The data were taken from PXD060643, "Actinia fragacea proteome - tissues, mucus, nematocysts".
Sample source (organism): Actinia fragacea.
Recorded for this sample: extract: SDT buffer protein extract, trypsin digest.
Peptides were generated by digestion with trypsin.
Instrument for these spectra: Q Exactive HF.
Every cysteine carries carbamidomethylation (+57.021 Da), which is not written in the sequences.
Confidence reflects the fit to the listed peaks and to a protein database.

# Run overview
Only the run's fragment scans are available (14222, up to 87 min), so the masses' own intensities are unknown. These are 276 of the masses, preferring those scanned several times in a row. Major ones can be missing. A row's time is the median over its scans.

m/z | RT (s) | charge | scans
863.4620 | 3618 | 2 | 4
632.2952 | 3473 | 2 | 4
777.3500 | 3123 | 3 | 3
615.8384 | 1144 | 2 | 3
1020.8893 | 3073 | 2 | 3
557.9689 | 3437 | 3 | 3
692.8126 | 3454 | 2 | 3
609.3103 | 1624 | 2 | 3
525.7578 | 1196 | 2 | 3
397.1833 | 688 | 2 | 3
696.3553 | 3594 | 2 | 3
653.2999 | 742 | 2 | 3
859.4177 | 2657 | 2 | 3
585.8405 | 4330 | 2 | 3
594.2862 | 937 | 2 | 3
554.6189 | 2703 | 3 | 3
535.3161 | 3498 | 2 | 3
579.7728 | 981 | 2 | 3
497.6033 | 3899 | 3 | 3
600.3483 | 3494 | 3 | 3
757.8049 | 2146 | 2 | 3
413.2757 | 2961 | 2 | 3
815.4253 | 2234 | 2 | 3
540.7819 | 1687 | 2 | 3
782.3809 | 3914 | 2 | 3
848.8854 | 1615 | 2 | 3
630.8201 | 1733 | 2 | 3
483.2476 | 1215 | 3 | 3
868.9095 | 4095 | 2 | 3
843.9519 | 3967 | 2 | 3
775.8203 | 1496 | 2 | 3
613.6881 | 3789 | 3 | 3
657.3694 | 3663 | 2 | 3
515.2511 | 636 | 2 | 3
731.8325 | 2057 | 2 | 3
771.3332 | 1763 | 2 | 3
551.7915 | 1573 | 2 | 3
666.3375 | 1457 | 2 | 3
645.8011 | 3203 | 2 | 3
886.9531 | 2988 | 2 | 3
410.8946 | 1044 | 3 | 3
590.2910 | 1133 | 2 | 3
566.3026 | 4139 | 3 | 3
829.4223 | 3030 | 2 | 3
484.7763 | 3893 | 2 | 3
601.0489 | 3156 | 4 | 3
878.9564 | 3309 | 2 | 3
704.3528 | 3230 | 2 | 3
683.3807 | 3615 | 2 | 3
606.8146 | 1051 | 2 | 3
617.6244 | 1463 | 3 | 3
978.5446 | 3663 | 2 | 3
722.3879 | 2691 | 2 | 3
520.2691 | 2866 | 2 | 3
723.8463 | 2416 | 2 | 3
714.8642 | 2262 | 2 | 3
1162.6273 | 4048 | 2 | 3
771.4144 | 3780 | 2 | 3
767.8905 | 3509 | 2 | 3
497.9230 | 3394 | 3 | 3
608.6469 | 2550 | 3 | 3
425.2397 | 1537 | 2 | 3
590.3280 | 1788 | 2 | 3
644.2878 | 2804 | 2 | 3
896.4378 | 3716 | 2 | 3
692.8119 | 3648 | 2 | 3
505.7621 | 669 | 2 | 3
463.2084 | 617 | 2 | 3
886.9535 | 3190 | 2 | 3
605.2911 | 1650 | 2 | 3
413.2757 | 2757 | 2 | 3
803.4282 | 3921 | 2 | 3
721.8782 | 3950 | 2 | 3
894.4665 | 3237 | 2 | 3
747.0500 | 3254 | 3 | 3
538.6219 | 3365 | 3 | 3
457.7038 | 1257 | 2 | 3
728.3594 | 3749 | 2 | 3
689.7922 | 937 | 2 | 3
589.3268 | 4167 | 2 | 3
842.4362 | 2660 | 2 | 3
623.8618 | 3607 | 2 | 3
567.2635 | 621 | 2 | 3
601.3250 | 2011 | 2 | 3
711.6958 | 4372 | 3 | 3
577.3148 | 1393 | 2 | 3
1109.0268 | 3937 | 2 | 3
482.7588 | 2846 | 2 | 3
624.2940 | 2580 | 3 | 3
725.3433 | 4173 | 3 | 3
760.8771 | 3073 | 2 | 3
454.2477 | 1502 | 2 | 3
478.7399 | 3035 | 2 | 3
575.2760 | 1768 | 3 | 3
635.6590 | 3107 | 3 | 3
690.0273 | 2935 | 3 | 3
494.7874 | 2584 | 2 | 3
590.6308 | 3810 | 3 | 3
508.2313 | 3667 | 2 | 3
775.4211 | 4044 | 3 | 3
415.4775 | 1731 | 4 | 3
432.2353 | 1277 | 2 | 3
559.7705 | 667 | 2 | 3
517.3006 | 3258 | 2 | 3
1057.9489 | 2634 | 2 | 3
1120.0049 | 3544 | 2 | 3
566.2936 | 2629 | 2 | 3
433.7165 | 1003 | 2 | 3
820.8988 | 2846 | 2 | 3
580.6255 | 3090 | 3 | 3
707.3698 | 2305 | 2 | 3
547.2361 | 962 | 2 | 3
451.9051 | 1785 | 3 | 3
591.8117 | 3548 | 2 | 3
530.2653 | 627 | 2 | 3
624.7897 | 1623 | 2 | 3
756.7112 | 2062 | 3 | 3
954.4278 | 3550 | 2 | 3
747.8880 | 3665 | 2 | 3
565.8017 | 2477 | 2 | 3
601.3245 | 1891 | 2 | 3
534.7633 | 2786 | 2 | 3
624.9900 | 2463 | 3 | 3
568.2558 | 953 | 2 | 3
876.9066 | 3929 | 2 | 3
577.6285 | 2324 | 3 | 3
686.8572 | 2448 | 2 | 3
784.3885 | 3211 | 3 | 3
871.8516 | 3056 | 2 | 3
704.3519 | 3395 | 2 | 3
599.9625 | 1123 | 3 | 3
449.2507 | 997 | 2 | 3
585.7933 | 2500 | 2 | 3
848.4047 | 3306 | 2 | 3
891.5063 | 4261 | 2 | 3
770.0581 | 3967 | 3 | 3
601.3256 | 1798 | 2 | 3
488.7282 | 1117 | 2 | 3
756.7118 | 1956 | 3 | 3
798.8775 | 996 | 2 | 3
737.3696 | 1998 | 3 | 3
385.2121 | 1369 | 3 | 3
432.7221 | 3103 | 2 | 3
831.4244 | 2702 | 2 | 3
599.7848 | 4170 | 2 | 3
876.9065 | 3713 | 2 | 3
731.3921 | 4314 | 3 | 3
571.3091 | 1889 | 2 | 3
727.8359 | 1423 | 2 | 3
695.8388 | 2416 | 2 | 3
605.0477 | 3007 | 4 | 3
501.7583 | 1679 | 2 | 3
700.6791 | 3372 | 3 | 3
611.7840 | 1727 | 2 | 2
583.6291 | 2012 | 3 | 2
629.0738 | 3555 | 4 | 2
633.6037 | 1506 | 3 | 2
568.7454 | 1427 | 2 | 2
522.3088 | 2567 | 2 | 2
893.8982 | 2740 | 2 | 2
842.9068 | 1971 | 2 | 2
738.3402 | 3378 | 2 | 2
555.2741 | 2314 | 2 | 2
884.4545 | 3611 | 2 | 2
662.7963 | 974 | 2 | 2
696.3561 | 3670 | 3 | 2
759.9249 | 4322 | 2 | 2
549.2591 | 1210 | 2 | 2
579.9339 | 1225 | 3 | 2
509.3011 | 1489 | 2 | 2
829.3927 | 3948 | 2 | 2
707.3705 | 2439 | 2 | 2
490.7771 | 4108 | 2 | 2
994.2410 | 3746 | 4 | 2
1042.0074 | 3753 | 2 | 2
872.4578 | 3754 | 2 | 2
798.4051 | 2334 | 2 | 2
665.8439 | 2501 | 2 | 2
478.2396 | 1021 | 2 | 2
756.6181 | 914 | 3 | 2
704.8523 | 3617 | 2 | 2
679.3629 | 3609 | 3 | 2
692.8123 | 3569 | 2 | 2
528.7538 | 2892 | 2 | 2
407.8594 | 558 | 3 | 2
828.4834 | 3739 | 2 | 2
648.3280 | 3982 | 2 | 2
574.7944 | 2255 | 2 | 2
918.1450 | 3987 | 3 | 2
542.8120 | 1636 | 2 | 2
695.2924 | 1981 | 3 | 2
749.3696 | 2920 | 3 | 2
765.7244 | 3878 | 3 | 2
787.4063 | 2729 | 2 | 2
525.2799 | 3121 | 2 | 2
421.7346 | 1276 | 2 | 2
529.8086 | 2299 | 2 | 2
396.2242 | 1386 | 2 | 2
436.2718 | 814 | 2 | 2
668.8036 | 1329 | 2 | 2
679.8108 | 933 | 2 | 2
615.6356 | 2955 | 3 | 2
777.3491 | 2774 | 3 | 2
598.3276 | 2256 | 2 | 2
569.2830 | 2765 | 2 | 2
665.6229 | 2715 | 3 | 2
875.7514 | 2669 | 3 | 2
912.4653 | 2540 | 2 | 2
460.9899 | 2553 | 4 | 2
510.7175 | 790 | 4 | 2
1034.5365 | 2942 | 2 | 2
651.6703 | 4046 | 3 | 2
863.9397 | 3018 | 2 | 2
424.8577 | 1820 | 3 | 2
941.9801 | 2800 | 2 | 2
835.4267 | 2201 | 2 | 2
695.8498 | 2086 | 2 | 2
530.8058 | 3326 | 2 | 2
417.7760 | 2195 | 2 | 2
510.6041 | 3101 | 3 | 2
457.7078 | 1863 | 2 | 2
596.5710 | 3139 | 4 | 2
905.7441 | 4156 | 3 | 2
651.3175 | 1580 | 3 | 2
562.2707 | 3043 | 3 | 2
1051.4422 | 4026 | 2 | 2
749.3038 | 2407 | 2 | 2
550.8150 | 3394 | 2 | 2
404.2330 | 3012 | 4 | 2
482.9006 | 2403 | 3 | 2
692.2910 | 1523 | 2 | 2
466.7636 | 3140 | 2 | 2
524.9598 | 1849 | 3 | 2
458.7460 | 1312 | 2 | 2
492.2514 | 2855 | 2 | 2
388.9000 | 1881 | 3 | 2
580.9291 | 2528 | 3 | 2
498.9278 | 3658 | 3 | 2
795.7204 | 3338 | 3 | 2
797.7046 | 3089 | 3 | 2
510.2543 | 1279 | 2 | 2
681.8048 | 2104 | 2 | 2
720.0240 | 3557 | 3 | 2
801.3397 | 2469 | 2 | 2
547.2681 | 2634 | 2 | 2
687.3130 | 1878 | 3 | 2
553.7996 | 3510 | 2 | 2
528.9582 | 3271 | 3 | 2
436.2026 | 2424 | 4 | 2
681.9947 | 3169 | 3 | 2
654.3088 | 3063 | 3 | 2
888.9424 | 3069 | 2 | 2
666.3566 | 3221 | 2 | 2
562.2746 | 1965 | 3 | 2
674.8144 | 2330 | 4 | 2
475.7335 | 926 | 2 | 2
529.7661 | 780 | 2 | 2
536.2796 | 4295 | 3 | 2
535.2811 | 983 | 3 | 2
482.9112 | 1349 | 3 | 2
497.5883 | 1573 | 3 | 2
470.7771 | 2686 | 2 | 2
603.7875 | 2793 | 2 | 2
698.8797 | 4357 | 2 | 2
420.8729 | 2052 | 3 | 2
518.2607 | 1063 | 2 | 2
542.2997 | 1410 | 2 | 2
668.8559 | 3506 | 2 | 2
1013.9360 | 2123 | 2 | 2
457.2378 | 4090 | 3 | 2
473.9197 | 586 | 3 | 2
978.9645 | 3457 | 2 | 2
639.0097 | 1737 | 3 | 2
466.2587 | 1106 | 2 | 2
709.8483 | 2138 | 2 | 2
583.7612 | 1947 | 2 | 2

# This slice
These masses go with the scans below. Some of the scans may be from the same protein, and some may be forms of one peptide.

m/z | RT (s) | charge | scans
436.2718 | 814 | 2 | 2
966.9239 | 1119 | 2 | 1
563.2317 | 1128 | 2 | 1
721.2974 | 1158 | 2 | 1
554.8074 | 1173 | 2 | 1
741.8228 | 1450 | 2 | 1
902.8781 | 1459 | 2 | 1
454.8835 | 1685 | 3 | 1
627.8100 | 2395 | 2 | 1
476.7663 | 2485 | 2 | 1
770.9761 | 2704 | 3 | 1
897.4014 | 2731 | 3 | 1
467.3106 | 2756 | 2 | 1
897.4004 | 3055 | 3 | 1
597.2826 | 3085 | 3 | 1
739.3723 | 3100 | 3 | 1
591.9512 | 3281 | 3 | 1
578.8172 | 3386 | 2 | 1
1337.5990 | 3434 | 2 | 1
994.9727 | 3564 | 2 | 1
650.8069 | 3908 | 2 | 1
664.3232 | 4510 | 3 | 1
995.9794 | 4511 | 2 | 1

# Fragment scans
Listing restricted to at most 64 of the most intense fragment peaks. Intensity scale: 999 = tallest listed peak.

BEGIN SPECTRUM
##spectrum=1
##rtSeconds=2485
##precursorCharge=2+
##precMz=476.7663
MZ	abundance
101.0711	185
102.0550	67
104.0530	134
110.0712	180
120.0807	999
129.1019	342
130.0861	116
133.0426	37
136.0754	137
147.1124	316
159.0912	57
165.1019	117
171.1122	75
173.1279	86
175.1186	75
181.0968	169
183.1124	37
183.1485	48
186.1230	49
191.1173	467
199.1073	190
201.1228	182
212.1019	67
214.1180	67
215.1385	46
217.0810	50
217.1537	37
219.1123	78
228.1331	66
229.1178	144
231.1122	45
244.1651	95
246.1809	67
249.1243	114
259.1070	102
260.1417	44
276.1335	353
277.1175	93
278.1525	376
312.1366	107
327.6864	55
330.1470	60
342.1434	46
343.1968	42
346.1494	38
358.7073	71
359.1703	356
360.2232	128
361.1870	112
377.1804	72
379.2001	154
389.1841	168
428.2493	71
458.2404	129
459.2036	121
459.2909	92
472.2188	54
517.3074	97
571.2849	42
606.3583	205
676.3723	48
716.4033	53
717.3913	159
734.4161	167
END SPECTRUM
Labelled peaks: 101.0711 is imm. Q; 120.0807 is imm. F; 129.1019 is y1-H2O+; 130.0861 is y1-NH3+; 147.1124 is y1+; 191.1173 is a2+; 219.1123 is b2+; 246.1809 is y2+; 330.1470 is b3-NH3+; 343.1968 is y3-NH3+; 360.2232 is y3+; 361.1870 is internal FVN; 459.2909 is y4+; 606.3583 is y5+; 717.3913 is y6-NH3+; 734.4161 is y6+
Call: AFQFVNVK
Certainty: 0.99

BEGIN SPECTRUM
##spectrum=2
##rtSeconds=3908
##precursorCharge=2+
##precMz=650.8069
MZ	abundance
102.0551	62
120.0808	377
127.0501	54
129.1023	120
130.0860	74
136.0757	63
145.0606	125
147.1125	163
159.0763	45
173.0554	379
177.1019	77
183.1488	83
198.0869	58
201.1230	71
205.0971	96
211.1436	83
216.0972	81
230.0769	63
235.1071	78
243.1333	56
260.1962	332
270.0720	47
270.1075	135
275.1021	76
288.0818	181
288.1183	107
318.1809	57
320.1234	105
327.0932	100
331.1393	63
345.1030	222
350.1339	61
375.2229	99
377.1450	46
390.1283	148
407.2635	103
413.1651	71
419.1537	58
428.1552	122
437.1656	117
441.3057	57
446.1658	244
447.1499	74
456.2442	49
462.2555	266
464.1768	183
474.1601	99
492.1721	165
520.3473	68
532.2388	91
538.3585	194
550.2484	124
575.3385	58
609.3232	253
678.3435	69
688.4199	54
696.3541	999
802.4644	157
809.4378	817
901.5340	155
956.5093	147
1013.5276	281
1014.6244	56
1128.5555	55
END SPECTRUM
Labelled peaks: 120.0808 is imm. F; 129.1023 is y1-H2O+; 130.0860 is y1-NH3+; 145.0606 is a2+; 147.1125 is y1+; 173.0554 is b2+; 177.1019 is internal GF-CO; 201.1230 is internal IS; 205.0971 is internal GF; 230.0769 is internal GDG; 235.1071 is internal SF; 260.1962 is y2+; 270.0720 is b3-H2O+; 288.0818 is b3+; 318.1809 is internal GFI; 320.1234 is internal DGF; 327.0932 is b4-H2O+; 345.1030 is b4+; 350.1339 is internal FSD; 375.2229 is y3+; 377.1450 is internal GDGF; 437.1656 is internal SFSD; 462.2555 is y4+; 464.1768 is a5+; 474.1601 is b5-H2O+; 492.1721 is b5+; 609.3232 is y5+; 678.3435 is y6-H2O+; 696.3541 is y6+; 809.4378 is y7+; 956.5093 is y8+; 1013.5276 is y9+; 1128.5555 is y10+
Call: DGDGFISFSDLK
Certainty: 0.99

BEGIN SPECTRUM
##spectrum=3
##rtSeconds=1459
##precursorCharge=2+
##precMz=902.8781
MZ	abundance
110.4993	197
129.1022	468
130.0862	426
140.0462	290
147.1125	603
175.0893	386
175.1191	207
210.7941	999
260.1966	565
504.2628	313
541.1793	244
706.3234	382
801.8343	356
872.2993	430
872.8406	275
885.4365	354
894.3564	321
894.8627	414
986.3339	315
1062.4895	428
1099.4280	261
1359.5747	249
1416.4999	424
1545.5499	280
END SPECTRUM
Labelled peaks: 129.1022 is y1-H2O+; 130.0862 is y1-NH3+; 147.1125 is y1+; 175.0893 is a2+; 260.1966 is y2+; 504.2628 is y4+; 541.1793 is internal NECH; 706.3234 is y6+; 801.8343 is y13++; 872.2993 is b7+; 894.3564 is p-NH3++; 894.8627 is p-NH3++ isotope; 986.3339 is b8+; 1062.4895 is y9+; 1099.4280 is b9+; 1359.5747 is y11+; 1416.4999 is b12+; 1545.5499 is b13+
Call: AMNECHENLSDDELK
Certainty: 0.99

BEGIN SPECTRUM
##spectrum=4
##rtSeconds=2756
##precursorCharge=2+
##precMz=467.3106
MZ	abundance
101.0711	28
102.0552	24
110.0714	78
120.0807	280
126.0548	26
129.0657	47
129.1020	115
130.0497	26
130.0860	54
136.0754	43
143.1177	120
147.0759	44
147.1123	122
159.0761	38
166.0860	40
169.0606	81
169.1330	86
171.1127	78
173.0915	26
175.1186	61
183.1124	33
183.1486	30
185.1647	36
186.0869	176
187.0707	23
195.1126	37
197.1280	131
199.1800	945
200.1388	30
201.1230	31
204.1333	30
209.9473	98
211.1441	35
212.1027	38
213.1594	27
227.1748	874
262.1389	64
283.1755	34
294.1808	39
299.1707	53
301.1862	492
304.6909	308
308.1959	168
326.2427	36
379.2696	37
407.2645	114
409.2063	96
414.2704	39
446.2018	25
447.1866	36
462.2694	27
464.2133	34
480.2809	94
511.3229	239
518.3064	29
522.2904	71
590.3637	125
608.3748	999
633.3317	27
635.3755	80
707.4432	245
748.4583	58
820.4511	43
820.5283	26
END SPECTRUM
Labelled peaks: 129.1020 is y1-H2O+; 130.0860 is y1-NH3+; 147.1123 is y1+; 169.1330 is internal VP-CO; 183.1486 is internal PL-CO; 185.1647 is internal IV-CO; 195.1126 is internal PP; 197.1280 is internal VP; 199.1800 is a2+; 204.1333 is y2+; 211.1441 is internal PL; 213.1594 is internal IV; 227.1748 is b2+; 283.1755 is y3-H2O+; 294.1808 is internal VPP; 301.1862 is y3+; 304.6909 is y6++; 308.1959 is internal PPL; 326.2427 is b3+; 407.2645 is internal IVPP; 414.2704 is y4+; 462.2694 is internal PPLPG; 511.3229 is y5+; 608.3748 is y6+; 707.4432 is y7+; 820.5283 is y8+
Call: IIVPPLPGK
Certainty: 0.99

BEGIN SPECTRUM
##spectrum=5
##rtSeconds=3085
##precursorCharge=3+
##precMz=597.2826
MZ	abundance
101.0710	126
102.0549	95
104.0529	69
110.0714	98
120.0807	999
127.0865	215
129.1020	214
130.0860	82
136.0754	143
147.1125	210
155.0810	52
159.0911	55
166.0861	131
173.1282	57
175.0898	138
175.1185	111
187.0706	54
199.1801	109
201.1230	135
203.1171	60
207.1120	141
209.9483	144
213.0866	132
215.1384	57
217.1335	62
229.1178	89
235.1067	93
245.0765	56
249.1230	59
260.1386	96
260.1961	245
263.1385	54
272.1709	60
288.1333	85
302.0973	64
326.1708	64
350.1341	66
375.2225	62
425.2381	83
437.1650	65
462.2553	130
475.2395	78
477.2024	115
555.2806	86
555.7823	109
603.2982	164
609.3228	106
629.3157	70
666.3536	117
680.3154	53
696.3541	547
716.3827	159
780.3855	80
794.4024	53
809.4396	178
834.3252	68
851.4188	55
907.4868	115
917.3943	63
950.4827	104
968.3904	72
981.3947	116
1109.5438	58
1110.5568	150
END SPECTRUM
Relative to scan 2, this peptide measures about 489.23 Da heavier. Recurring here: scan 2's y1+, y2+, y3+, y4+, y5+, y6+ and y7+. Moved by the same mass: that scan's b4+ to 834.3252 (b8+ here), b5+ to 981.3947 (b9+ here).
Labelled peaks: 104.0529 is imm. M; 120.0807 is imm. F; 129.1020 is y1-H2O+; 130.0860 is y1-NH3+; 147.1125 is y1+; 260.1961 is y2+; 350.1341 is internal FSD; 375.2225 is y3+; 437.1650 is internal SFSD; 462.2553 is y4+; 609.3228 is y5+; 696.3541 is y6+; 809.4396 is y7+; 834.3252 is b8+; 917.3943 is b9-CH4SO+; 981.3947 is b9+
Call: VM[Oxidation]DKDGDGFISFSDLK
Certainty: 0.99

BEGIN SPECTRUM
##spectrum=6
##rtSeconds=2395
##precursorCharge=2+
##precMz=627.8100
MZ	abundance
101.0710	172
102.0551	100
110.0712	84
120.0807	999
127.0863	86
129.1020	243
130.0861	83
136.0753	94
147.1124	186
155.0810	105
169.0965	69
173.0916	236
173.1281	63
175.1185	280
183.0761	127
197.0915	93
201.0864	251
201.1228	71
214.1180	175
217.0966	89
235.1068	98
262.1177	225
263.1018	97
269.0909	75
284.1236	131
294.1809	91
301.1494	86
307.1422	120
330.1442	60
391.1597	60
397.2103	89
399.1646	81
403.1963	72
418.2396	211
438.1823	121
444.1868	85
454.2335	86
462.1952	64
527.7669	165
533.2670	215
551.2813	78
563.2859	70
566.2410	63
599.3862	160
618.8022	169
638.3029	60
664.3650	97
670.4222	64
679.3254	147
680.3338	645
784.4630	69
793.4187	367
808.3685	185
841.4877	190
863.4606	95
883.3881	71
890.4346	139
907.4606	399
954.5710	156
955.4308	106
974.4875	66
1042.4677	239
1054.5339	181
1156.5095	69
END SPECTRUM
Labelled peaks: 102.0551 is a1+; 120.0807 is imm. F; 173.0916 is a2+; 175.1185 is y1+; 183.0761 is b2-H2O+; 201.0864 is b2+; 235.1068 is internal FD-CO; 262.1177 is internal FN; 263.1018 is internal FD; 330.1442 is b3-H2O+; 397.2103 is y6++; 418.2396 is y3+; 444.1868 is b4-H2O+; 454.2335 is y7++; 462.1952 is b4+; 527.7669 is y8++; 533.2670 is y4+; 563.2859 is y9++; 618.8022 is p-H2O++; 680.3338 is y5+; 793.4187 is y6+; 890.4346 is y7-NH3+; 907.4606 is y7+; 1054.5339 is y8+
Call: EAFNLFDKDR
Certainty: 0.99

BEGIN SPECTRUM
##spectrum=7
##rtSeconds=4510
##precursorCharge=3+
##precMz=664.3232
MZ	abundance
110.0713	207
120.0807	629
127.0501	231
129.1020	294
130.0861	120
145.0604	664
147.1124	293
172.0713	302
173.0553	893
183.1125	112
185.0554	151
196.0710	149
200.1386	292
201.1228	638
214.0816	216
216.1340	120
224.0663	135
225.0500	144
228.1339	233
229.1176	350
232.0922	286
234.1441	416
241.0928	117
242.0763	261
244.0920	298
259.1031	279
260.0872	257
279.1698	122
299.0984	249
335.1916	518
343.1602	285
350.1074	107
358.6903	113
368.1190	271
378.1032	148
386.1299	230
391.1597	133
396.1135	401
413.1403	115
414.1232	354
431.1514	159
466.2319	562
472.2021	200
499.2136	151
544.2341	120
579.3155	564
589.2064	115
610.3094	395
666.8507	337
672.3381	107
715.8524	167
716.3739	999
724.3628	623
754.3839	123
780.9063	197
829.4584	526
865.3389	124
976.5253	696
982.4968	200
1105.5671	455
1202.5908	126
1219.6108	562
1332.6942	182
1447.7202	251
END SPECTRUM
Labelled peaks: 110.0713 is imm. H; 120.0807 is imm. F; 129.1020 is y1-H2O+; 130.0861 is y1-NH3+; 145.0604 is a2+; 147.1124 is y1+; 172.0713 is internal GN; 173.0553 is b2+; 200.1386 is internal NI-CO; 201.1228 is internal ID-CO; 216.1340 is y2-H2O+; 228.1339 is internal NI; 229.1176 is internal ID; 232.0922 is a3+; 234.1441 is y2+; 241.0928 is internal SGN-H2O; 242.0763 is b3-H2O+; 244.0920 is internal NE; 259.1031 is internal SGN; 260.0872 is b3+; 299.0984 is b4-H2O+; 335.1916 is y3+; 343.1602 is internal NID; 358.6903 is y6++; 391.1597 is internal NEF; 413.1403 is b5-H2O+; 414.1232 is b5-NH3+; 431.1514 is b5+; 466.2319 is y4+; 472.2021 is internal DLNE; 544.2341 is b6+; 579.3155 is y5+; 610.3094 is y10++; 666.8507 is y11++; 715.8524 is y12-NH3++; 716.3739 is y6+; 724.3628 is y12++; 780.9063 is y13++; 829.4584 is y7+; 976.5253 is y8+; 1105.5671 is y9+; 1202.5908 is y10-NH3+; 1219.6108 is y10+; 1332.6942 is y11+; 1447.7202 is y12+
Call: DGSGNIDLNEFLHLMTSK
Certainty: 0.99

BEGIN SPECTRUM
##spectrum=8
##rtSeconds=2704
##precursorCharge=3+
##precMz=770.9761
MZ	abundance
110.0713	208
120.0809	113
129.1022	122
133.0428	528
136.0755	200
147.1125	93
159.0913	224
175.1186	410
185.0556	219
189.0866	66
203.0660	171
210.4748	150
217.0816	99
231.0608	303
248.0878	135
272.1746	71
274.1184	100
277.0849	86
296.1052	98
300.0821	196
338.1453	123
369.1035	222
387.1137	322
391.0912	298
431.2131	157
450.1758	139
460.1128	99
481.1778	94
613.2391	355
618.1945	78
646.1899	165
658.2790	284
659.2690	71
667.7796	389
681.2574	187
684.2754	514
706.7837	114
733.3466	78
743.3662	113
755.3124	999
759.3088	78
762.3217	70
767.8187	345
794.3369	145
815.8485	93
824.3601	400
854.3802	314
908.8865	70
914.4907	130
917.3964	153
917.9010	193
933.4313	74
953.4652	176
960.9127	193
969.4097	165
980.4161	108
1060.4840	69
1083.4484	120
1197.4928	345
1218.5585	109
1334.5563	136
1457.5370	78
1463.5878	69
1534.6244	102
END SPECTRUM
Labelled peaks: 110.0713 is imm. H; 133.0428 is imm. C(cam); 136.0755 is imm. Y; 159.0913 is imm. W; 175.1186 is y1+; 203.0660 is a2+; 231.0608 is b2+; 274.1184 is internal SW; 338.1453 is internal AEH; 391.0912 is b3+; 450.1758 is y3+; 460.1128 is b4-H2O+; 481.1778 is internal HNND; 613.2391 is y4+; 646.1899 is b5-H2O+; 659.2690 is y11-NH3++; 667.7796 is y11++; 684.2754 is y5+; 755.3124 is y6+; 759.3088 is y13-NH3++; 767.8187 is y13++; 815.8485 is y14-NH3++; 824.3601 is y14++; 854.3802 is y7+; 908.8865 is y15-NH3++; 917.3964 is y15++; 917.9010 is y15++ isotope; 960.9127 is y16++; 969.4097 is y8+; 1083.4484 is y9+; 1197.4928 is y10+; 1334.5563 is y11+; 1457.5370 is b12+; 1463.5878 is y12+; 1534.6244 is y13+
Call: DDCSWIAEHNNDVAAYCDR
Certainty: 0.99

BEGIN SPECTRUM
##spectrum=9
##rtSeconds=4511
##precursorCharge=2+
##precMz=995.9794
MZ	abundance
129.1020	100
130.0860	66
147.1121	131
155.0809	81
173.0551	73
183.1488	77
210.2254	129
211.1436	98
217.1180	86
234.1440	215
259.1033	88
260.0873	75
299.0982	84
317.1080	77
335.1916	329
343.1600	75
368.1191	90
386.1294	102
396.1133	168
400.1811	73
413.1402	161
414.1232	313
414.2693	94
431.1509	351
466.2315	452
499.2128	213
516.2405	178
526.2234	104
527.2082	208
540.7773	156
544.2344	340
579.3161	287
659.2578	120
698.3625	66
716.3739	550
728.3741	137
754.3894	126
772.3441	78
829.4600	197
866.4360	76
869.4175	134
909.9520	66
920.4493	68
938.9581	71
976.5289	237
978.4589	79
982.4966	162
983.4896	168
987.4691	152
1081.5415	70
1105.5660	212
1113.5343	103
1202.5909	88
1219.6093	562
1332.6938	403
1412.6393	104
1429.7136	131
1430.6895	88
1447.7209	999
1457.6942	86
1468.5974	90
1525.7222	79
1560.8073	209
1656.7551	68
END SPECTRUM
The same neutral mass as scan 7, at another charge and at about the same time. Shared peaks include scan 7's y5+, y6+, y7+, y8+, y9+, y10+, y11+ and y12+.
Labelled peaks: 129.1020 is y1-H2O+; 130.0860 is y1-NH3+; 147.1121 is y1+; 173.0551 is b2+; 217.1180 is y2-NH3+; 234.1440 is y2+; 259.1033 is internal SGN; 260.0873 is b3+; 299.0982 is b4-H2O+; 317.1080 is b4+; 335.1916 is y3+; 343.1600 is internal NID; 400.1811 is internal GNID; 413.1402 is b5-H2O+; 414.1232 is b5-NH3+; 431.1509 is b5+; 466.2315 is y4+; 516.2405 is a6+; 526.2234 is b6-H2O+; 527.2082 is b6-NH3+; 544.2344 is b6+; 579.3161 is y5+; 659.2578 is b7+; 698.3625 is y6-H2O+; 716.3739 is y6+; 772.3441 is b8+; 829.4600 is y7+; 866.4360 is y15++; 909.9520 is y16++; 976.5289 is y8+; 987.4691 is p-NH3++; 1105.5660 is y9+; 1202.5909 is y10-NH3+; 1219.6093 is y10+; 1332.6938 is y11+; 1412.6393 is b13+; 1429.7136 is y12-H2O+; 1430.6895 is y12-NH3+; 1447.7209 is y12+; 1525.7222 is b14+; 1560.8073 is y13+; 1656.7551 is b15+
Call: DGSGNIDLNEFLHLMTSK
Certainty: 0.99

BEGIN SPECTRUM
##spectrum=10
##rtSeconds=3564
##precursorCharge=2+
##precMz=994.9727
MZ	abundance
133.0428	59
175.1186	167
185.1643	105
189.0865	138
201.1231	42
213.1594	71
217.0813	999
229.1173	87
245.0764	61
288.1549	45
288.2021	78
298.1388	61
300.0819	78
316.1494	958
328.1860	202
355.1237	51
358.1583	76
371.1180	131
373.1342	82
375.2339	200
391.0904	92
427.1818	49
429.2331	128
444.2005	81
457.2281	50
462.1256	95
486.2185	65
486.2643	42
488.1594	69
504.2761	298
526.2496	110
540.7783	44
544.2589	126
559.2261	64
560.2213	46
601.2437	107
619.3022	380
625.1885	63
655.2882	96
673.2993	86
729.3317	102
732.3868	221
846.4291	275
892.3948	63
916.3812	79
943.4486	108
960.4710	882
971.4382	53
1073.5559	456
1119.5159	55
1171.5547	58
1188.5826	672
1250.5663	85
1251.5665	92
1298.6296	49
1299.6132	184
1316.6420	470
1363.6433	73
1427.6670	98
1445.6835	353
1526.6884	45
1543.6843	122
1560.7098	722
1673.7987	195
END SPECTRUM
Labelled peaks: 175.1186 is y1+; 185.1643 is internal VL-CO; 189.0865 is a2+; 201.1231 is internal SL; 213.1594 is internal VL; 217.0813 is b2+; 229.1173 is internal EV; 245.0764 is internal DE; 288.1549 is a3+; 288.2021 is y2+; 298.1388 is b3-H2O+; 316.1494 is b3+; 328.1860 is internal VLD; 355.1237 is internal DEQ-H2O; 358.1583 is internal LDE; 373.1342 is internal DEQ; 375.2339 is y3+; 429.2331 is b4+; 457.2281 is internal EVLD; 486.2185 is internal LDEQ; 486.2643 is y4-H2O+; 488.1594 is internal DEQD; 504.2761 is y4+; 526.2496 is b5-H2O+; 544.2589 is b5+; 619.3022 is y5+; 655.2882 is b6-H2O+; 673.2993 is b6+; 732.3868 is y6+; 846.4291 is y7+; 916.3812 is b8+; 943.4486 is y8-NH3+; 960.4710 is y8+; 1073.5559 is y9+; 1171.5547 is y10-NH3+; 1188.5826 is y10+; 1298.6296 is y11-H2O+; 1299.6132 is y11-NH3+; 1316.6420 is y11+; 1427.6670 is y12-H2O+; 1445.6835 is y12+; 1543.6843 is y13-NH3+; 1560.7098 is y13+; 1673.7987 is y14+
Call: SEVLDEQDINNLDESLR
Certainty: 0.99

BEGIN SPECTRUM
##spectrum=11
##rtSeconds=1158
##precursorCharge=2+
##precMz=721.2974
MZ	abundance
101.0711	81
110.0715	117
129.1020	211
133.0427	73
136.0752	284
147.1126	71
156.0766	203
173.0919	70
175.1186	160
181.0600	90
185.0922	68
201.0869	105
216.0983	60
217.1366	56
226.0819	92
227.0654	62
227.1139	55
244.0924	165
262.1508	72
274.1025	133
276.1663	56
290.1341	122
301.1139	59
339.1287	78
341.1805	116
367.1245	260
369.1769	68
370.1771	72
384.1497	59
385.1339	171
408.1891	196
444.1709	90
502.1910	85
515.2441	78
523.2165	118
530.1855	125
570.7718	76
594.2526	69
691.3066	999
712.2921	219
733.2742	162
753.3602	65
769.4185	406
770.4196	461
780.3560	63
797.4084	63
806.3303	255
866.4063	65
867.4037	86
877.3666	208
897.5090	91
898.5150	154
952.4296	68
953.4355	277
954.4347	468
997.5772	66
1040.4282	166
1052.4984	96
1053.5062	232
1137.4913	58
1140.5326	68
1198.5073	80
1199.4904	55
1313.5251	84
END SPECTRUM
Labelled peaks: 101.0711 is a1+; 129.1020 is y1-H2O+; 133.0427 is imm. C(cam); 136.0752 is imm. Y; 147.1126 is y1+; 216.0983 is a2+; 226.0819 is b2-H2O+; 227.0654 is b2-NH3+; 244.0924 is b2+; 274.1025 is internal DGT; 301.1139 is b3+; 384.1497 is b4-H2O+; 385.1339 is b4-NH3+; 408.1891 is y3+; 523.2165 is y4+; 594.2526 is y5+; 691.3066 is y6+; 712.2921 is p-H2O++; 733.2742 is b7-H2O+; 806.3303 is y7+; 877.3666 is y8+; 1040.4282 is y9+; 1198.5073 is y11+; 1313.5251 is y12+
Call: QDGTYADPADCTK
Certainty: 0.99

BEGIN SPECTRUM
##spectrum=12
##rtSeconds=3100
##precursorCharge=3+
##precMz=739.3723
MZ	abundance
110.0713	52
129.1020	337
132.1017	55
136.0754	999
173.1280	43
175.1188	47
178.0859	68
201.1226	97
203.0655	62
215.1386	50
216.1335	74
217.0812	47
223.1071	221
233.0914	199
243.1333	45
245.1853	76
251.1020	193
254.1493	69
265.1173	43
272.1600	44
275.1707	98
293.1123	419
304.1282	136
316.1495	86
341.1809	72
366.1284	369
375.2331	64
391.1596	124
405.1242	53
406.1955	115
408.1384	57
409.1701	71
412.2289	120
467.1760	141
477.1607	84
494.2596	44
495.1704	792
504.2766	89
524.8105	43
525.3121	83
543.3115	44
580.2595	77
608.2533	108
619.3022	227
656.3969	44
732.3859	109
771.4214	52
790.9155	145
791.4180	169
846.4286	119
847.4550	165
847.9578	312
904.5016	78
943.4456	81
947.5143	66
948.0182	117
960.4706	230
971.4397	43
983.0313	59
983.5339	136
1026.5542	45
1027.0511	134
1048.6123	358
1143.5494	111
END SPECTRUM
Compared with scan 10, the neutral mass is about 227.16 Da heavier. The peaks in common include that scan's y1+, y3+, y4+, y5+, y6+, y7+ and y8+. Moved by the same mass: that scan's b3+ to 543.3115 (b5+ here), b4+ to 656.3969 (b6+ here), b5+ to 771.4214 (b7+ here), b8+ to 1143.5494 (b10+ here).
Labelled peaks: 175.1188 is y1+; 272.1600 is b5++; 375.2331 is y3+; 504.2766 is y4+; 543.3115 is b5+; 619.3022 is y5+; 656.3969 is b6+; 732.3859 is y6+; 771.4214 is b7+; 846.4286 is y7+; 943.4456 is y8-NH3+; 960.4706 is y8+; 1143.5494 is b10+
Call: VKSEVLDEQDINNLDESLR
Certainty: 0.99
Probable second peptide in the scan: YSASIISDDSKPAELLLHGAK, charge 3, m/z 739.06; its peaks: 251.1020 is b2+; 275.1707 is y3+; 409.1701 is b4+; 412.2289 is y4+; 525.3121 is y5+; 1048.6123 is y10+

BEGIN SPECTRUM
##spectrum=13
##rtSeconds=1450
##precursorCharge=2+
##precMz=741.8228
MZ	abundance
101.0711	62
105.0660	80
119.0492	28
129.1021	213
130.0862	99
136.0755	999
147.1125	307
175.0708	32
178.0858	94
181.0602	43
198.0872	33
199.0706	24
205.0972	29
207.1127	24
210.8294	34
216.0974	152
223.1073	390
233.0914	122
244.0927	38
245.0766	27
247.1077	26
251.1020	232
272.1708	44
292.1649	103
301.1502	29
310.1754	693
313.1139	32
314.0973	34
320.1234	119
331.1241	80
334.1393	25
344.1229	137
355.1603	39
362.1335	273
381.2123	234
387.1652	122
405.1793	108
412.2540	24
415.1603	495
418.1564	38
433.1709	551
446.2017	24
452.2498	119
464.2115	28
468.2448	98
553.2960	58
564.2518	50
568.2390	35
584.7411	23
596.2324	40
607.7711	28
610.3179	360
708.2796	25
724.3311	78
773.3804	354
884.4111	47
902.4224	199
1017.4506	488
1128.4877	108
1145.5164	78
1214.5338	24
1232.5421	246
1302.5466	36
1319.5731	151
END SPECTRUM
Labelled peaks: 101.0711 is imm. Q; 129.1021 is y1-H2O+; 130.0862 is y1-NH3+; 136.0755 is imm. Y; 147.1125 is y1+; 175.0708 is internal SS; 198.0872 is internal SQ-H2O; 216.0974 is internal SQ; 223.1073 is a2+; 233.0914 is b2-H2O+; 244.0927 is internal QD; 245.0766 is internal DE; 251.1020 is b2+; 292.1649 is y2-H2O+; 301.1502 is internal GTAA; 310.1754 is y2+; 313.1139 is internal SQD-H2O; 320.1234 is b3-H2O+; 331.1241 is internal SQD; 381.2123 is y3+; 418.1564 is internal SSQD; 452.2498 is y4+; 553.2960 is y5+; 564.2518 is y10-H2O++; 607.7711 is y11-H2O++; 610.3179 is y6+; 773.3804 is y7+; 884.4111 is y8-H2O+; 902.4224 is y8+; 1017.4506 is y9+; 1128.4877 is y10-NH3+; 1145.5164 is y10+; 1214.5338 is y11-H2O+; 1232.5421 is y11+; 1302.5466 is y12-NH3+; 1319.5731 is y12+
Call: YSSQDEYGTAAYK
Certainty: 0.99

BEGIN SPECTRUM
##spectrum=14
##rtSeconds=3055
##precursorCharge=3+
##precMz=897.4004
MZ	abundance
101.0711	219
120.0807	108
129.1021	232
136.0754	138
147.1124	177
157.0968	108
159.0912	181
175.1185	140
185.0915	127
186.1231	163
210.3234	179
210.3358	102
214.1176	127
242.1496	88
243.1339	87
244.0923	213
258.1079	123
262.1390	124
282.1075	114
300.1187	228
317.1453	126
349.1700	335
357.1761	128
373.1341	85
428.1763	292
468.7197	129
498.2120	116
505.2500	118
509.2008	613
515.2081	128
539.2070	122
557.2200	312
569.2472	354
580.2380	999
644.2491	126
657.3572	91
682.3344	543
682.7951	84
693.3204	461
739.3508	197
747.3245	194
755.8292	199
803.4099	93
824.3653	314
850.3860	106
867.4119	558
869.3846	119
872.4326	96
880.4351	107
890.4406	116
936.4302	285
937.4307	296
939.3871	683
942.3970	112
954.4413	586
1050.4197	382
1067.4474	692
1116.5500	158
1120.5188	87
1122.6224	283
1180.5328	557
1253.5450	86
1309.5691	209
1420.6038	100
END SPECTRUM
Labelled peaks: 101.0711 is imm. Q; 129.1021 is y1-H2O+; 147.1124 is y1+; 157.0968 is internal SP-CO; 185.0915 is internal SP; 186.1231 is a2+; 214.1176 is b2+; 242.1496 is internal IQ; 243.1339 is internal EI; 244.0923 is internal DQ; 258.1079 is internal QE; 262.1390 is y2+; 282.1075 is y5-NH3++; 300.1187 is internal PSD; 349.1700 is y3+; 357.1761 is internal IQD; 373.1341 is internal DQE; 428.1763 is internal PSDQ; 468.7197 is b9-H2O++; 498.2120 is b4+; 505.2500 is b5-CH4SO+; 509.2008 is y4+; 557.2200 is internal PSDQE; 569.2472 is b5+; 580.2380 is y5+; 682.3344 is b6+; 682.7951 is b13-NH3++; 693.3204 is y6+; 739.3508 is b7+; 747.3245 is b14-NH3++; 755.8292 is b14++; 803.4099 is b8-CH4SO+; 824.3653 is y7+; 850.3860 is b8-NH3+; 867.4119 is b8+; 890.4406 is b9-CH4SO+; 936.4302 is b9-H2O+; 937.4307 is b9-H2O+ isotope; 939.3871 is y8+; 954.4413 is b9+; 1050.4197 is y9-NH3+; 1067.4474 is y9+; 1120.5188 is b11-H2O+; 1180.5328 is y10+; 1253.5450 is b12+; 1309.5691 is y11+; 1420.6038 is y12-NH3+
Call: NVM[Oxidation]HALGQSPSDQEIQDMIACSDK
Certainty: 0.98

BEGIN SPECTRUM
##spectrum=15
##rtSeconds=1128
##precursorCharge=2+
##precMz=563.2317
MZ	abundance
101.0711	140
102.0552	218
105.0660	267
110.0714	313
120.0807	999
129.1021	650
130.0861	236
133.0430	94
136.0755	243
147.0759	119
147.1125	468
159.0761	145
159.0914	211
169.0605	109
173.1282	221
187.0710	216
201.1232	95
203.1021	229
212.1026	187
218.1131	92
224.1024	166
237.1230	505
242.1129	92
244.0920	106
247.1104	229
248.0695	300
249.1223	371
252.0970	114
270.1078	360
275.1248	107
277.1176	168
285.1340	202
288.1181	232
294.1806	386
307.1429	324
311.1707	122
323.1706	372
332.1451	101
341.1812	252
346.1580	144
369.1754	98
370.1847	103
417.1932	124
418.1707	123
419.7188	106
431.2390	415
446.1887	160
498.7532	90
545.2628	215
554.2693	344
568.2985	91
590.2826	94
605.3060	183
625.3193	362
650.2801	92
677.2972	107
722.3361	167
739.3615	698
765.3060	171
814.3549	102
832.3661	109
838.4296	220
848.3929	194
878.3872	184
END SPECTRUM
Labelled peaks: 102.0552 is imm. E; 129.1021 is y1-H2O+; 130.0861 is y1-NH3+; 133.0430 is imm. C(cam); 147.1125 is y1+; 248.0695 is b2+; 307.1429 is y2+; 418.1707 is y3-H2O+; 650.2801 is y5+; 765.3060 is y6+; 878.3872 is y7+
Call: SCIDVDECK
Certainty: 0.90

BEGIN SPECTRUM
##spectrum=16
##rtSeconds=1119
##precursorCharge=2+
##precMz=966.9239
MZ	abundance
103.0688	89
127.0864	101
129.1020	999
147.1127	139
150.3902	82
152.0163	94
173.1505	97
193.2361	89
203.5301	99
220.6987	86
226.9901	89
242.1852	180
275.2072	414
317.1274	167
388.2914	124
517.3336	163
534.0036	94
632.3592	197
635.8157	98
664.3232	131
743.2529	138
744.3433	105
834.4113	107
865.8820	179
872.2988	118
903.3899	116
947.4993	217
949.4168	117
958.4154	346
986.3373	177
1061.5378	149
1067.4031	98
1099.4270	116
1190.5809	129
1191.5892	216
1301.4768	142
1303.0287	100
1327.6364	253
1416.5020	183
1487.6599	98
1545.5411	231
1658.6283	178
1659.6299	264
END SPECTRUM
Relative to scan 3, this peptide measures about 128.09 Da heavier. Shared peaks include scan 3's b7+, b8+, b9+, b12+, b13+ and y1+. Shifted by that mass: scan 3's y2+ to 388.2914 (y3+ here), y4+ to 632.3592 (y5+ here), y6+ to 834.4113 (y7+ here), y9+ to 1190.5809 (y10+ here), y11+ to 1487.6599 (y12+ here).
Labelled peaks: 129.1020 is y1-H2O+; 147.1127 is y1+; 242.1852 is internal LK; 275.2072 is y2+; 317.1274 is b3+; 388.2914 is y3+; 517.3336 is y4+; 632.3592 is y5+; 664.3232 is y11++; 743.2529 is b6+; 744.3433 is y12++; 834.4113 is y7+; 865.8820 is y14++; 872.2988 is b7+; 947.4993 is y8+; 958.4154 is p-NH3++; 986.3373 is b8+; 1061.5378 is y9+; 1099.4270 is b9+; 1190.5809 is y10+; 1301.4768 is b11+; 1327.6364 is y11+; 1416.5020 is b12+; 1487.6599 is y12+; 1545.5411 is b13+; 1658.6283 is b14+; 1659.6299 is b14+ isotope
Call: AMNECHENLSDDELKK
Certainty: 0.99

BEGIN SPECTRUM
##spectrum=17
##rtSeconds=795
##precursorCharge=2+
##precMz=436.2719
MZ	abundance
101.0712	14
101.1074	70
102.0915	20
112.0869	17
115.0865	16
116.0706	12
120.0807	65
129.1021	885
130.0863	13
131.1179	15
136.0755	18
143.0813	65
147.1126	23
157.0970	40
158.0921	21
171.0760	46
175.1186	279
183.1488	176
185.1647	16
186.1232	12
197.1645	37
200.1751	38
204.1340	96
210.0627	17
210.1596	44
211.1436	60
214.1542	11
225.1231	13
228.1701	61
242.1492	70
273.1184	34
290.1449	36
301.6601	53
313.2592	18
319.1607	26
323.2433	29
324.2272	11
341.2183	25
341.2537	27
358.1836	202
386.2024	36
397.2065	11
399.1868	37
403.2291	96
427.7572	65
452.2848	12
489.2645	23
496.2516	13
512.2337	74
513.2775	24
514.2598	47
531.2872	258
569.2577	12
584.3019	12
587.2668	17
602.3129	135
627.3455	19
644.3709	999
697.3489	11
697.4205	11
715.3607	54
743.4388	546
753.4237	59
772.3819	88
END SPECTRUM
Labelled peaks: 101.0712 is imm. Q; 101.1074 is a1+; 112.0869 is imm. R-NH3; 158.0921 is y1-NH3+; 175.1186 is y1+; 200.1751 is a2+; 210.1596 is b2-H2O+; 211.1436 is b2-NH3+; 214.1542 is internal IQ-CO; 228.1701 is b2+; 242.1492 is internal IQ; 273.1184 is y2-NH3+; 290.1449 is y2+; 313.2592 is a3+; 323.2433 is b3-H2O+; 324.2272 is b3-NH3+; 341.2183 is internal VIQ; 341.2537 is b3+; 386.2024 is y3-NH3+; 403.2291 is y3+; 427.7572 is p-NH3++; 452.2848 is b4-NH3+; 513.2775 is y4-H2O+; 514.2598 is y4-NH3+; 531.2872 is y4+; 627.3455 is y5-NH3+; 644.3709 is y5+; 697.4205 is b6+; 743.4388 is y6+
Call: KVIQIDR
Certainty: 0.75
Also possible: KVLQIDR (prob. 0.20)
The I/L forms fit the peaks equally well.

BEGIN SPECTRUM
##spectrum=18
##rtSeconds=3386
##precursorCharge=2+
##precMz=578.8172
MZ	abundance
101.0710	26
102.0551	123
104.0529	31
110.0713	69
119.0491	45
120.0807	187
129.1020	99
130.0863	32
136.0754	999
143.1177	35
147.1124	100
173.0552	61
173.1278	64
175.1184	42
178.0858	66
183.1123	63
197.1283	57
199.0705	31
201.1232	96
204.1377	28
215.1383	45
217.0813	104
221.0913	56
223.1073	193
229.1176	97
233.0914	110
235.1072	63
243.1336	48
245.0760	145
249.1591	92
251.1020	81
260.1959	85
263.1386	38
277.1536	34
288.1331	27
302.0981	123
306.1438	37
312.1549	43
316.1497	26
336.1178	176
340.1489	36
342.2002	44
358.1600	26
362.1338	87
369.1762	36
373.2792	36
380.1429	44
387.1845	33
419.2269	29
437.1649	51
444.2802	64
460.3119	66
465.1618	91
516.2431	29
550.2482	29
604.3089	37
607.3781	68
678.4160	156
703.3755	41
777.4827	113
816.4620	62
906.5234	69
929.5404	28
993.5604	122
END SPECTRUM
Labelled peaks: 102.0551 is imm. E; 120.0807 is imm. F; 129.1020 is y1-H2O+; 130.0863 is y1-NH3+; 136.0754 is imm. Y; 147.1124 is y1+; 173.1278 is internal SL-CO; 183.1123 is internal SL-H2O; 199.0705 is internal SE-H2O; 201.1232 is internal SL; 217.0813 is internal SE; 223.1073 is a2+; 229.1176 is internal EV; 233.0914 is b2-H2O+; 235.1072 is internal FS; 251.1020 is b2+; 260.1959 is y2+; 288.1331 is internal AFS-H2O; 306.1438 is internal AFS; 316.1497 is internal SEV; 362.1338 is b3-H2O+; 373.2792 is y3+; 380.1429 is b3+; 387.1845 is internal SEVA; 419.2269 is internal AFSL; 460.3119 is y4+; 550.2482 is b5+; 607.3781 is y5+; 678.4160 is y6+; 777.4827 is y7+; 906.5234 is y8+; 993.5604 is y9+
Call: YSEVAFSLLK
Certainty: 0.99

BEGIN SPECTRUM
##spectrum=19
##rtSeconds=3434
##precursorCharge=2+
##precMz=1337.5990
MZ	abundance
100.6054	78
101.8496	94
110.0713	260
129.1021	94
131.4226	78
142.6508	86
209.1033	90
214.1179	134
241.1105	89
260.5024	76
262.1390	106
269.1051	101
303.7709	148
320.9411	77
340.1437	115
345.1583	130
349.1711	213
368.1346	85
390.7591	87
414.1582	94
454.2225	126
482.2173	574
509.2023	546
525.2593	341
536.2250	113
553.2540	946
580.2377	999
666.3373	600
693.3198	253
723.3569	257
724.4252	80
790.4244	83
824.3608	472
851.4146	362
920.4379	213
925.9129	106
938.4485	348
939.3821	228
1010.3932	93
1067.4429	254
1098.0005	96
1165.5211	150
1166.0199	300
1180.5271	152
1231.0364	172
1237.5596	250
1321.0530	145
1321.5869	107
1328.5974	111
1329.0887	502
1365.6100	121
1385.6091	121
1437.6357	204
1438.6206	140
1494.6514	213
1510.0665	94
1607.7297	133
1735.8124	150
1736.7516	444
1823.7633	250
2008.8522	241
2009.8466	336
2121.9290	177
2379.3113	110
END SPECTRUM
Against scan 14, the neutral mass is about 16.00 Da lighter. Recurring here: scan 14's y3+, y4+, y5+, y6+, y7+, y8+, y9+ and y10+. Shifted by that mass: scan 14's b4+ to 482.2173, b5+ to 553.2540, b6+ to 666.3373, b7+ to 723.3569, b8+ to 851.4146.
Labelled peaks: 110.0713 is imm. H; 129.1021 is y1-H2O+; 209.1033 is internal HA; 214.1179 is b2+; 241.1105 is internal MH-CO; 262.1390 is y2+; 269.1051 is internal MH; 340.1437 is internal MHA; 345.1583 is b3+; 349.1711 is y3+; 454.2225 is a4+; 482.2173 is b4+; 509.2023 is y4+; 525.2593 is a5+; 536.2250 is b5-NH3+; 553.2540 is b5+; 580.2377 is y5+; 666.3373 is b6+; 693.3198 is y6+; 723.3569 is b7+; 824.3608 is y7+; 851.4146 is b8+; 920.4379 is b9-H2O+; 925.9129 is b17++; 938.4485 is b9+; 939.3821 is y8+; 1067.4429 is y9+; 1165.5211 is y21++; 1166.0199 is y21++ isotope; 1180.5271 is y10+; 1231.0364 is y22++; 1237.5596 is b12+; 1328.5974 is p-H2O++; 1329.0887 is p-NH3++; 1365.6100 is b13+; 1437.6357 is y12+; 1494.6514 is b14+; 1607.7297 is b15+; 1735.8124 is b16+; 1736.7516 is y15+; 1823.7633 is y16+; 2008.8522 is y18+; 2009.8466 is y18+ isotope; 2121.9290 is y19+
Call: NVMHALGQSPSDQEIQDMIACSDK
Certainty: 0.99

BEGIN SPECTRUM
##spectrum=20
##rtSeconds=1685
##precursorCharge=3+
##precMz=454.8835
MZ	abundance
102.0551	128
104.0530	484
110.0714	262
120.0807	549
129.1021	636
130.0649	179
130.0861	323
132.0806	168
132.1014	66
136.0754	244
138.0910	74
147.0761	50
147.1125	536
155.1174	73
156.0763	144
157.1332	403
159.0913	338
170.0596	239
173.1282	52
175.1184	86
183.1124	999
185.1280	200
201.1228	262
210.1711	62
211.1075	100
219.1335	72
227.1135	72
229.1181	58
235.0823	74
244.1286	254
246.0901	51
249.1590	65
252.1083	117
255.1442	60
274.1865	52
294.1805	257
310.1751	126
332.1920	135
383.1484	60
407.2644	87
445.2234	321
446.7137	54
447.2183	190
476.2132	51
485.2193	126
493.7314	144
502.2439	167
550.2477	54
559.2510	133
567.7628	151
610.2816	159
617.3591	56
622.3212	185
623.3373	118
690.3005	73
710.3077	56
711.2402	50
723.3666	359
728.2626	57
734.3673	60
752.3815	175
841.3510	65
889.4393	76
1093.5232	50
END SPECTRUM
Labelled peaks: 102.0551 is a1+; 104.0530 is imm. M; 110.0714 is imm. H; 120.0807 is imm. F; 129.1021 is y1-H2O+; 130.0861 is y1-NH3+; 147.1125 is y1+; 201.1228 is a2+; 211.1075 is b2-H2O+; 229.1181 is b2+; 294.1805 is y2+; 383.1484 is internal MNH; 407.2644 is y3+; 445.2234 is y7++; 493.7314 is y8-NH3++; 502.2439 is y8++; 559.2510 is y9-NH3++; 567.7628 is y9++; 623.3373 is y5+; 734.3673 is y6-H2O+; 752.3815 is y6+; 889.4393 is y7+
Call: EVMNHESELFK
Certainty: 0.99
Probable second peptide in the scan: ALLYDGQK, charge 2, m/z 454.25; its peaks: 185.1280 is b2+; 332.1920 is y3+; 447.2183 is y4+; 610.2816 is y5+; 723.3666 is y6+

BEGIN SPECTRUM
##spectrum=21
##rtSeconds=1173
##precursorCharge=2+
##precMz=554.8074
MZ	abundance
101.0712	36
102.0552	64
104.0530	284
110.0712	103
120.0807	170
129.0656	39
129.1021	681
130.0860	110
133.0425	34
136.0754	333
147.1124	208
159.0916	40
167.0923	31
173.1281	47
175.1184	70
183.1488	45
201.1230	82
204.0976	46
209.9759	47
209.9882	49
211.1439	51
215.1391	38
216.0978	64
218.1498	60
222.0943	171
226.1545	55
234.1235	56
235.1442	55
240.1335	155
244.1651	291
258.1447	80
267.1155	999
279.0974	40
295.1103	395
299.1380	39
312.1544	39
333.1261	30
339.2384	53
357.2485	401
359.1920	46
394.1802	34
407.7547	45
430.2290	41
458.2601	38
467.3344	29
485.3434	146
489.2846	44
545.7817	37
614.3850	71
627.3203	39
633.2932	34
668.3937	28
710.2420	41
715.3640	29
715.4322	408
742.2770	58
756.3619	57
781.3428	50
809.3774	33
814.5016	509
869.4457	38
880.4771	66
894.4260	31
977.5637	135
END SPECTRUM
Labelled peaks: 102.0552 is imm. E; 104.0530 is imm. M; 129.1021 is y1-H2O+; 130.0860 is y1-NH3+; 136.0754 is imm. Y; 147.1124 is y1+; 173.1281 is internal VT-CO; 183.1488 is internal PL-CO; 201.1230 is internal VT; 211.1439 is internal PL; 226.1545 is internal KP; 240.1335 is internal EK-H2O; 258.1447 is internal EK; 267.1155 is a2+; 295.1103 is b2+; 339.2384 is y3-H2O+; 357.2485 is y3+; 359.1920 is internal TEK; 394.1802 is b3+; 407.7547 is y7++; 458.2601 is internal VTEK; 467.3344 is y4-H2O+; 485.3434 is y4+; 489.2846 is y8++; 614.3850 is y5+; 715.4322 is y6+; 814.5016 is y7+; 977.5637 is y8+
Call: MYVTEKPLK
Certainty: 0.99

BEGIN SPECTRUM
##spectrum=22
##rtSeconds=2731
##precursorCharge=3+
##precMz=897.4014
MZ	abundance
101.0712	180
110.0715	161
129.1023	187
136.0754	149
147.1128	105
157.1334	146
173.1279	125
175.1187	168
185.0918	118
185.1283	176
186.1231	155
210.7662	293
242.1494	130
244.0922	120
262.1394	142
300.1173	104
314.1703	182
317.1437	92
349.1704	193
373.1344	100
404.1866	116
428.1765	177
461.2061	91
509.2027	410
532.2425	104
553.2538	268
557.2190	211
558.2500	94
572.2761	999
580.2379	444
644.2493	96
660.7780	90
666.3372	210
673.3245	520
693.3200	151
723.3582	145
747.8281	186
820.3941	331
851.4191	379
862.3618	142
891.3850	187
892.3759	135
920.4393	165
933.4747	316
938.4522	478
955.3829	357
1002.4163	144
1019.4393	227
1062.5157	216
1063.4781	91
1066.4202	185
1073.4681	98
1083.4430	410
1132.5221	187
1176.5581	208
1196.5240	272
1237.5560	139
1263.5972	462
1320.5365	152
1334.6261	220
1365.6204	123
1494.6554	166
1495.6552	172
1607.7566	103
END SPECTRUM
The same precursor as scan 14, but 5 min earlier. A modification may sit on another residue here, which would move the fragments between the two sites. Shared peaks include that scan's y1+, y2+, y3+, y4+, y5+ and y6+.
Labelled peaks: 101.0712 is imm. Q; 110.0715 is imm. H; 129.1023 is y1-H2O+; 147.1128 is y1+; 157.1334 is internal AL-CO; 185.0918 is internal SP; 185.1283 is internal AL; 186.1231 is a2+; 242.1494 is internal IQ; 244.0922 is internal DQ; 262.1394 is y2+; 300.1173 is internal PSD; 349.1704 is y3+; 373.1344 is internal DQE; 428.1765 is internal PSDQ; 509.2027 is y4+; 553.2538 is b5+; 557.2190 is internal PSDQE; 580.2379 is y5+; 666.3372 is b6+; 693.3200 is y6+; 723.3582 is b7+; 747.8281 is b14++; 851.4191 is b8+; 891.3850 is p-H2O+++; 920.4393 is b9-H2O+; 938.4522 is b9+; 955.3829 is y8+; 1019.4393 is y9-CH4SO+; 1066.4202 is y9-NH3+; 1083.4430 is y9+; 1132.5221 is y10-CH4SO+; 1196.5240 is y10+; 1237.5560 is b12+; 1365.6204 is b13+; 1494.6554 is b14+; 1495.6552 is b14+ isotope; 1607.7566 is b15+
Call: NVMHALGQSPSDQEIQDM[Oxidation]IACSDK
Certainty: 0.99

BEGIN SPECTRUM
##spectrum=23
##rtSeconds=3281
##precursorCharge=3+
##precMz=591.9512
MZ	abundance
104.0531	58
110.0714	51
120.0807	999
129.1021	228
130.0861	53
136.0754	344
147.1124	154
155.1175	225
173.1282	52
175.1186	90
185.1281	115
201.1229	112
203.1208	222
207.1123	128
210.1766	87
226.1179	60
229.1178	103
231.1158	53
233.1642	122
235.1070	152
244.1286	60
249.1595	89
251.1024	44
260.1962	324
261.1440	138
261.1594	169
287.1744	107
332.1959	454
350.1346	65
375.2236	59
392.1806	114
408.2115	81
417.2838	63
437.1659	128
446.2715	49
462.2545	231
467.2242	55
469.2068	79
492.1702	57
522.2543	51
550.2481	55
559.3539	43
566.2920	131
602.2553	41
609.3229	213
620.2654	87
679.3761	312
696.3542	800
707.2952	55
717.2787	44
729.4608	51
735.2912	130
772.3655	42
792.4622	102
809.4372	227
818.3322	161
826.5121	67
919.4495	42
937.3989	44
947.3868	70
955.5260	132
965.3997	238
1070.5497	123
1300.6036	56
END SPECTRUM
Against scan 5, the neutral mass is about 15.99 Da lighter. The peaks in common include scan 5's y1+, y2+, y3+, y4+, y5+, y6+ and y7+. Shifted by that mass: that scan's b8+ to 818.3322, b9+ to 965.3997.
Labelled peaks: 104.0531 is imm. M; 120.0807 is imm. F; 129.1021 is y1-H2O+; 130.0861 is y1-NH3+; 147.1124 is y1+; 173.1282 is internal IS-CO; 201.1229 is internal IS; 203.1208 is a2+; 207.1123 is internal SF-CO; 229.1178 is internal DL; 231.1158 is b2+; 233.1642 is internal FI-CO; 235.1070 is internal SF; 244.1286 is internal DK; 260.1962 is y2+; 261.1594 is internal FI; 350.1346 is internal FSD; 375.2236 is y3+; 437.1659 is internal SFSD; 462.2545 is y4+; 609.3229 is y5+; 696.3542 is y6+; 772.3655 is y14++; 809.4372 is y7+; 818.3322 is b8+; 947.3868 is b9-H2O+; 965.3997 is b9+; 1300.6036 is y12+
Call: VMDKDGDGFISFSDLK
Certainty: 0.99

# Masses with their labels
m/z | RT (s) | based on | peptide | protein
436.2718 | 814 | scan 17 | KVIQIDR (I or L uncertain) | Endothelin-converting enzyme 1-like (A0A6P8HK68)
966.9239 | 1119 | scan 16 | AMNECHENLSDDELKK | Calmodulin-like isoform X1 (A0A6P8J5S5)
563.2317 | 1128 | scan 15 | SCIDVDECK | Uncharacterized protein LOC116295652 (A0A6P8I3K2)
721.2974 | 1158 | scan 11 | QDGTYADPADCTK | chitinase (A0A6P8J0J2)
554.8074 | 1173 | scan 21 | MYVTEKPLK | Gelsolin-like protein 1 (A0A6P8IEX9)
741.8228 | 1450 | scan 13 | YSSQDEYGTAAYK | Gelsolin-like protein 1 (A0A6P8IEX9)
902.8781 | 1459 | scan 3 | AMNECHENLSDDELK | Calmodulin-like isoform X1 (A0A6P8J5S5)
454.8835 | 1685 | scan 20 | EVMNHESELFK | Gelsolin-like protein 1 (A0A6P8IEX9)
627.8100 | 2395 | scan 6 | EAFNLFDKDR | Calmodulin-like isoform X1 (A0A6P8J5S5)
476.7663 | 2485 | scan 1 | AFQFVNVK | Uncharacterized protein LOC116295652 (A0A6P8I3K2)
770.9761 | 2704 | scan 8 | DDCSWIAEHNNDVAAYCDR | Uncharacterized protein LOC116305581 (A0A6P8J0A0)
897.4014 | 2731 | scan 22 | NVMHALGQSPSDQEIQDM[Oxidation]IACSDK | Calmodulin-like isoform X1 (A0A6P8J5S5)
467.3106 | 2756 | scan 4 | IIVPPLPGK | Sorting nexin-3 (A0A6P8GYY9)
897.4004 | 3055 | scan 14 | NVM[Oxidation]HALGQSPSDQEIQDMIACSDK | Calmodulin-like isoform X1 (A0A6P8J5S5)
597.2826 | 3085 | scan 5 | VM[Oxidation]DKDGDGFISFSDLK | Calmodulin-like isoform X1 (A0A6P8J5S5)
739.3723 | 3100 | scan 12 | VKSEVLDEQDINNLDESLR | Gelsolin-like protein 1 (A0A6P8IEX9)
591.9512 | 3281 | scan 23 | VMDKDGDGFISFSDLK | Calmodulin-like isoform X1 (A0A6P8J5S5)
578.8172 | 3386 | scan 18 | YSEVAFSLLK | chitinase (A0A6P8J0J2)
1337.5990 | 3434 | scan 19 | NVMHALGQSPSDQEIQDMIACSDK | Calmodulin-like isoform X1 (A0A6P8J5S5)
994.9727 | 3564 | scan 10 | SEVLDEQDINNLDESLR | Gelsolin-like protein 1 (A0A6P8IEX9)
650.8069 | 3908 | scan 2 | DGDGFISFSDLK | Calmodulin-like isoform X1 (A0A6P8J5S5)
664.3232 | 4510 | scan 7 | DGSGNIDLNEFLHLMTSK | Calmodulin-like isoform X1 (A0A6P8J5S5)
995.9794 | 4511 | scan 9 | DGSGNIDLNEFLHLMTSK | Calmodulin-like isoform X1 (A0A6P8J5S5)

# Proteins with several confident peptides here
- Scans 1 and 15: 2 peptides of Uncharacterized protein LOC116295652 (LOC116295652, A0A6P8I3K2, Actinia tenebrosa). These scans cover residues 1731-1739 and 2253-2260 of its 2382 residues.
- Scans 2, 3, 5, 6, 7, 9, 14, 16, 19, 22 and 23: 7 peptides of Calmodulin-like isoform X1 (LOC116309065, A0A6P8J5S5, Actinia tenebrosa). These scans cover residues 52-61, 72-113, 127-142 and 144-159 of its 185 residues.
- Scans 10, 12, 13, 20 and 21: 5 peptides of Gelsolin-like protein 1 (LOC116300251, A0A6P8IEX9, Actinia tenebrosa). These scans cover residues 101-113, 130-140, 179-187 and 236-254 of its 369 residues.
- Scans 11 and 18: 2 peptides of chitinase (LOC116307000, A0A6P8J0J2, Actinia tenebrosa). These scans cover residues 332-341 and 383-395 of its 430 residues.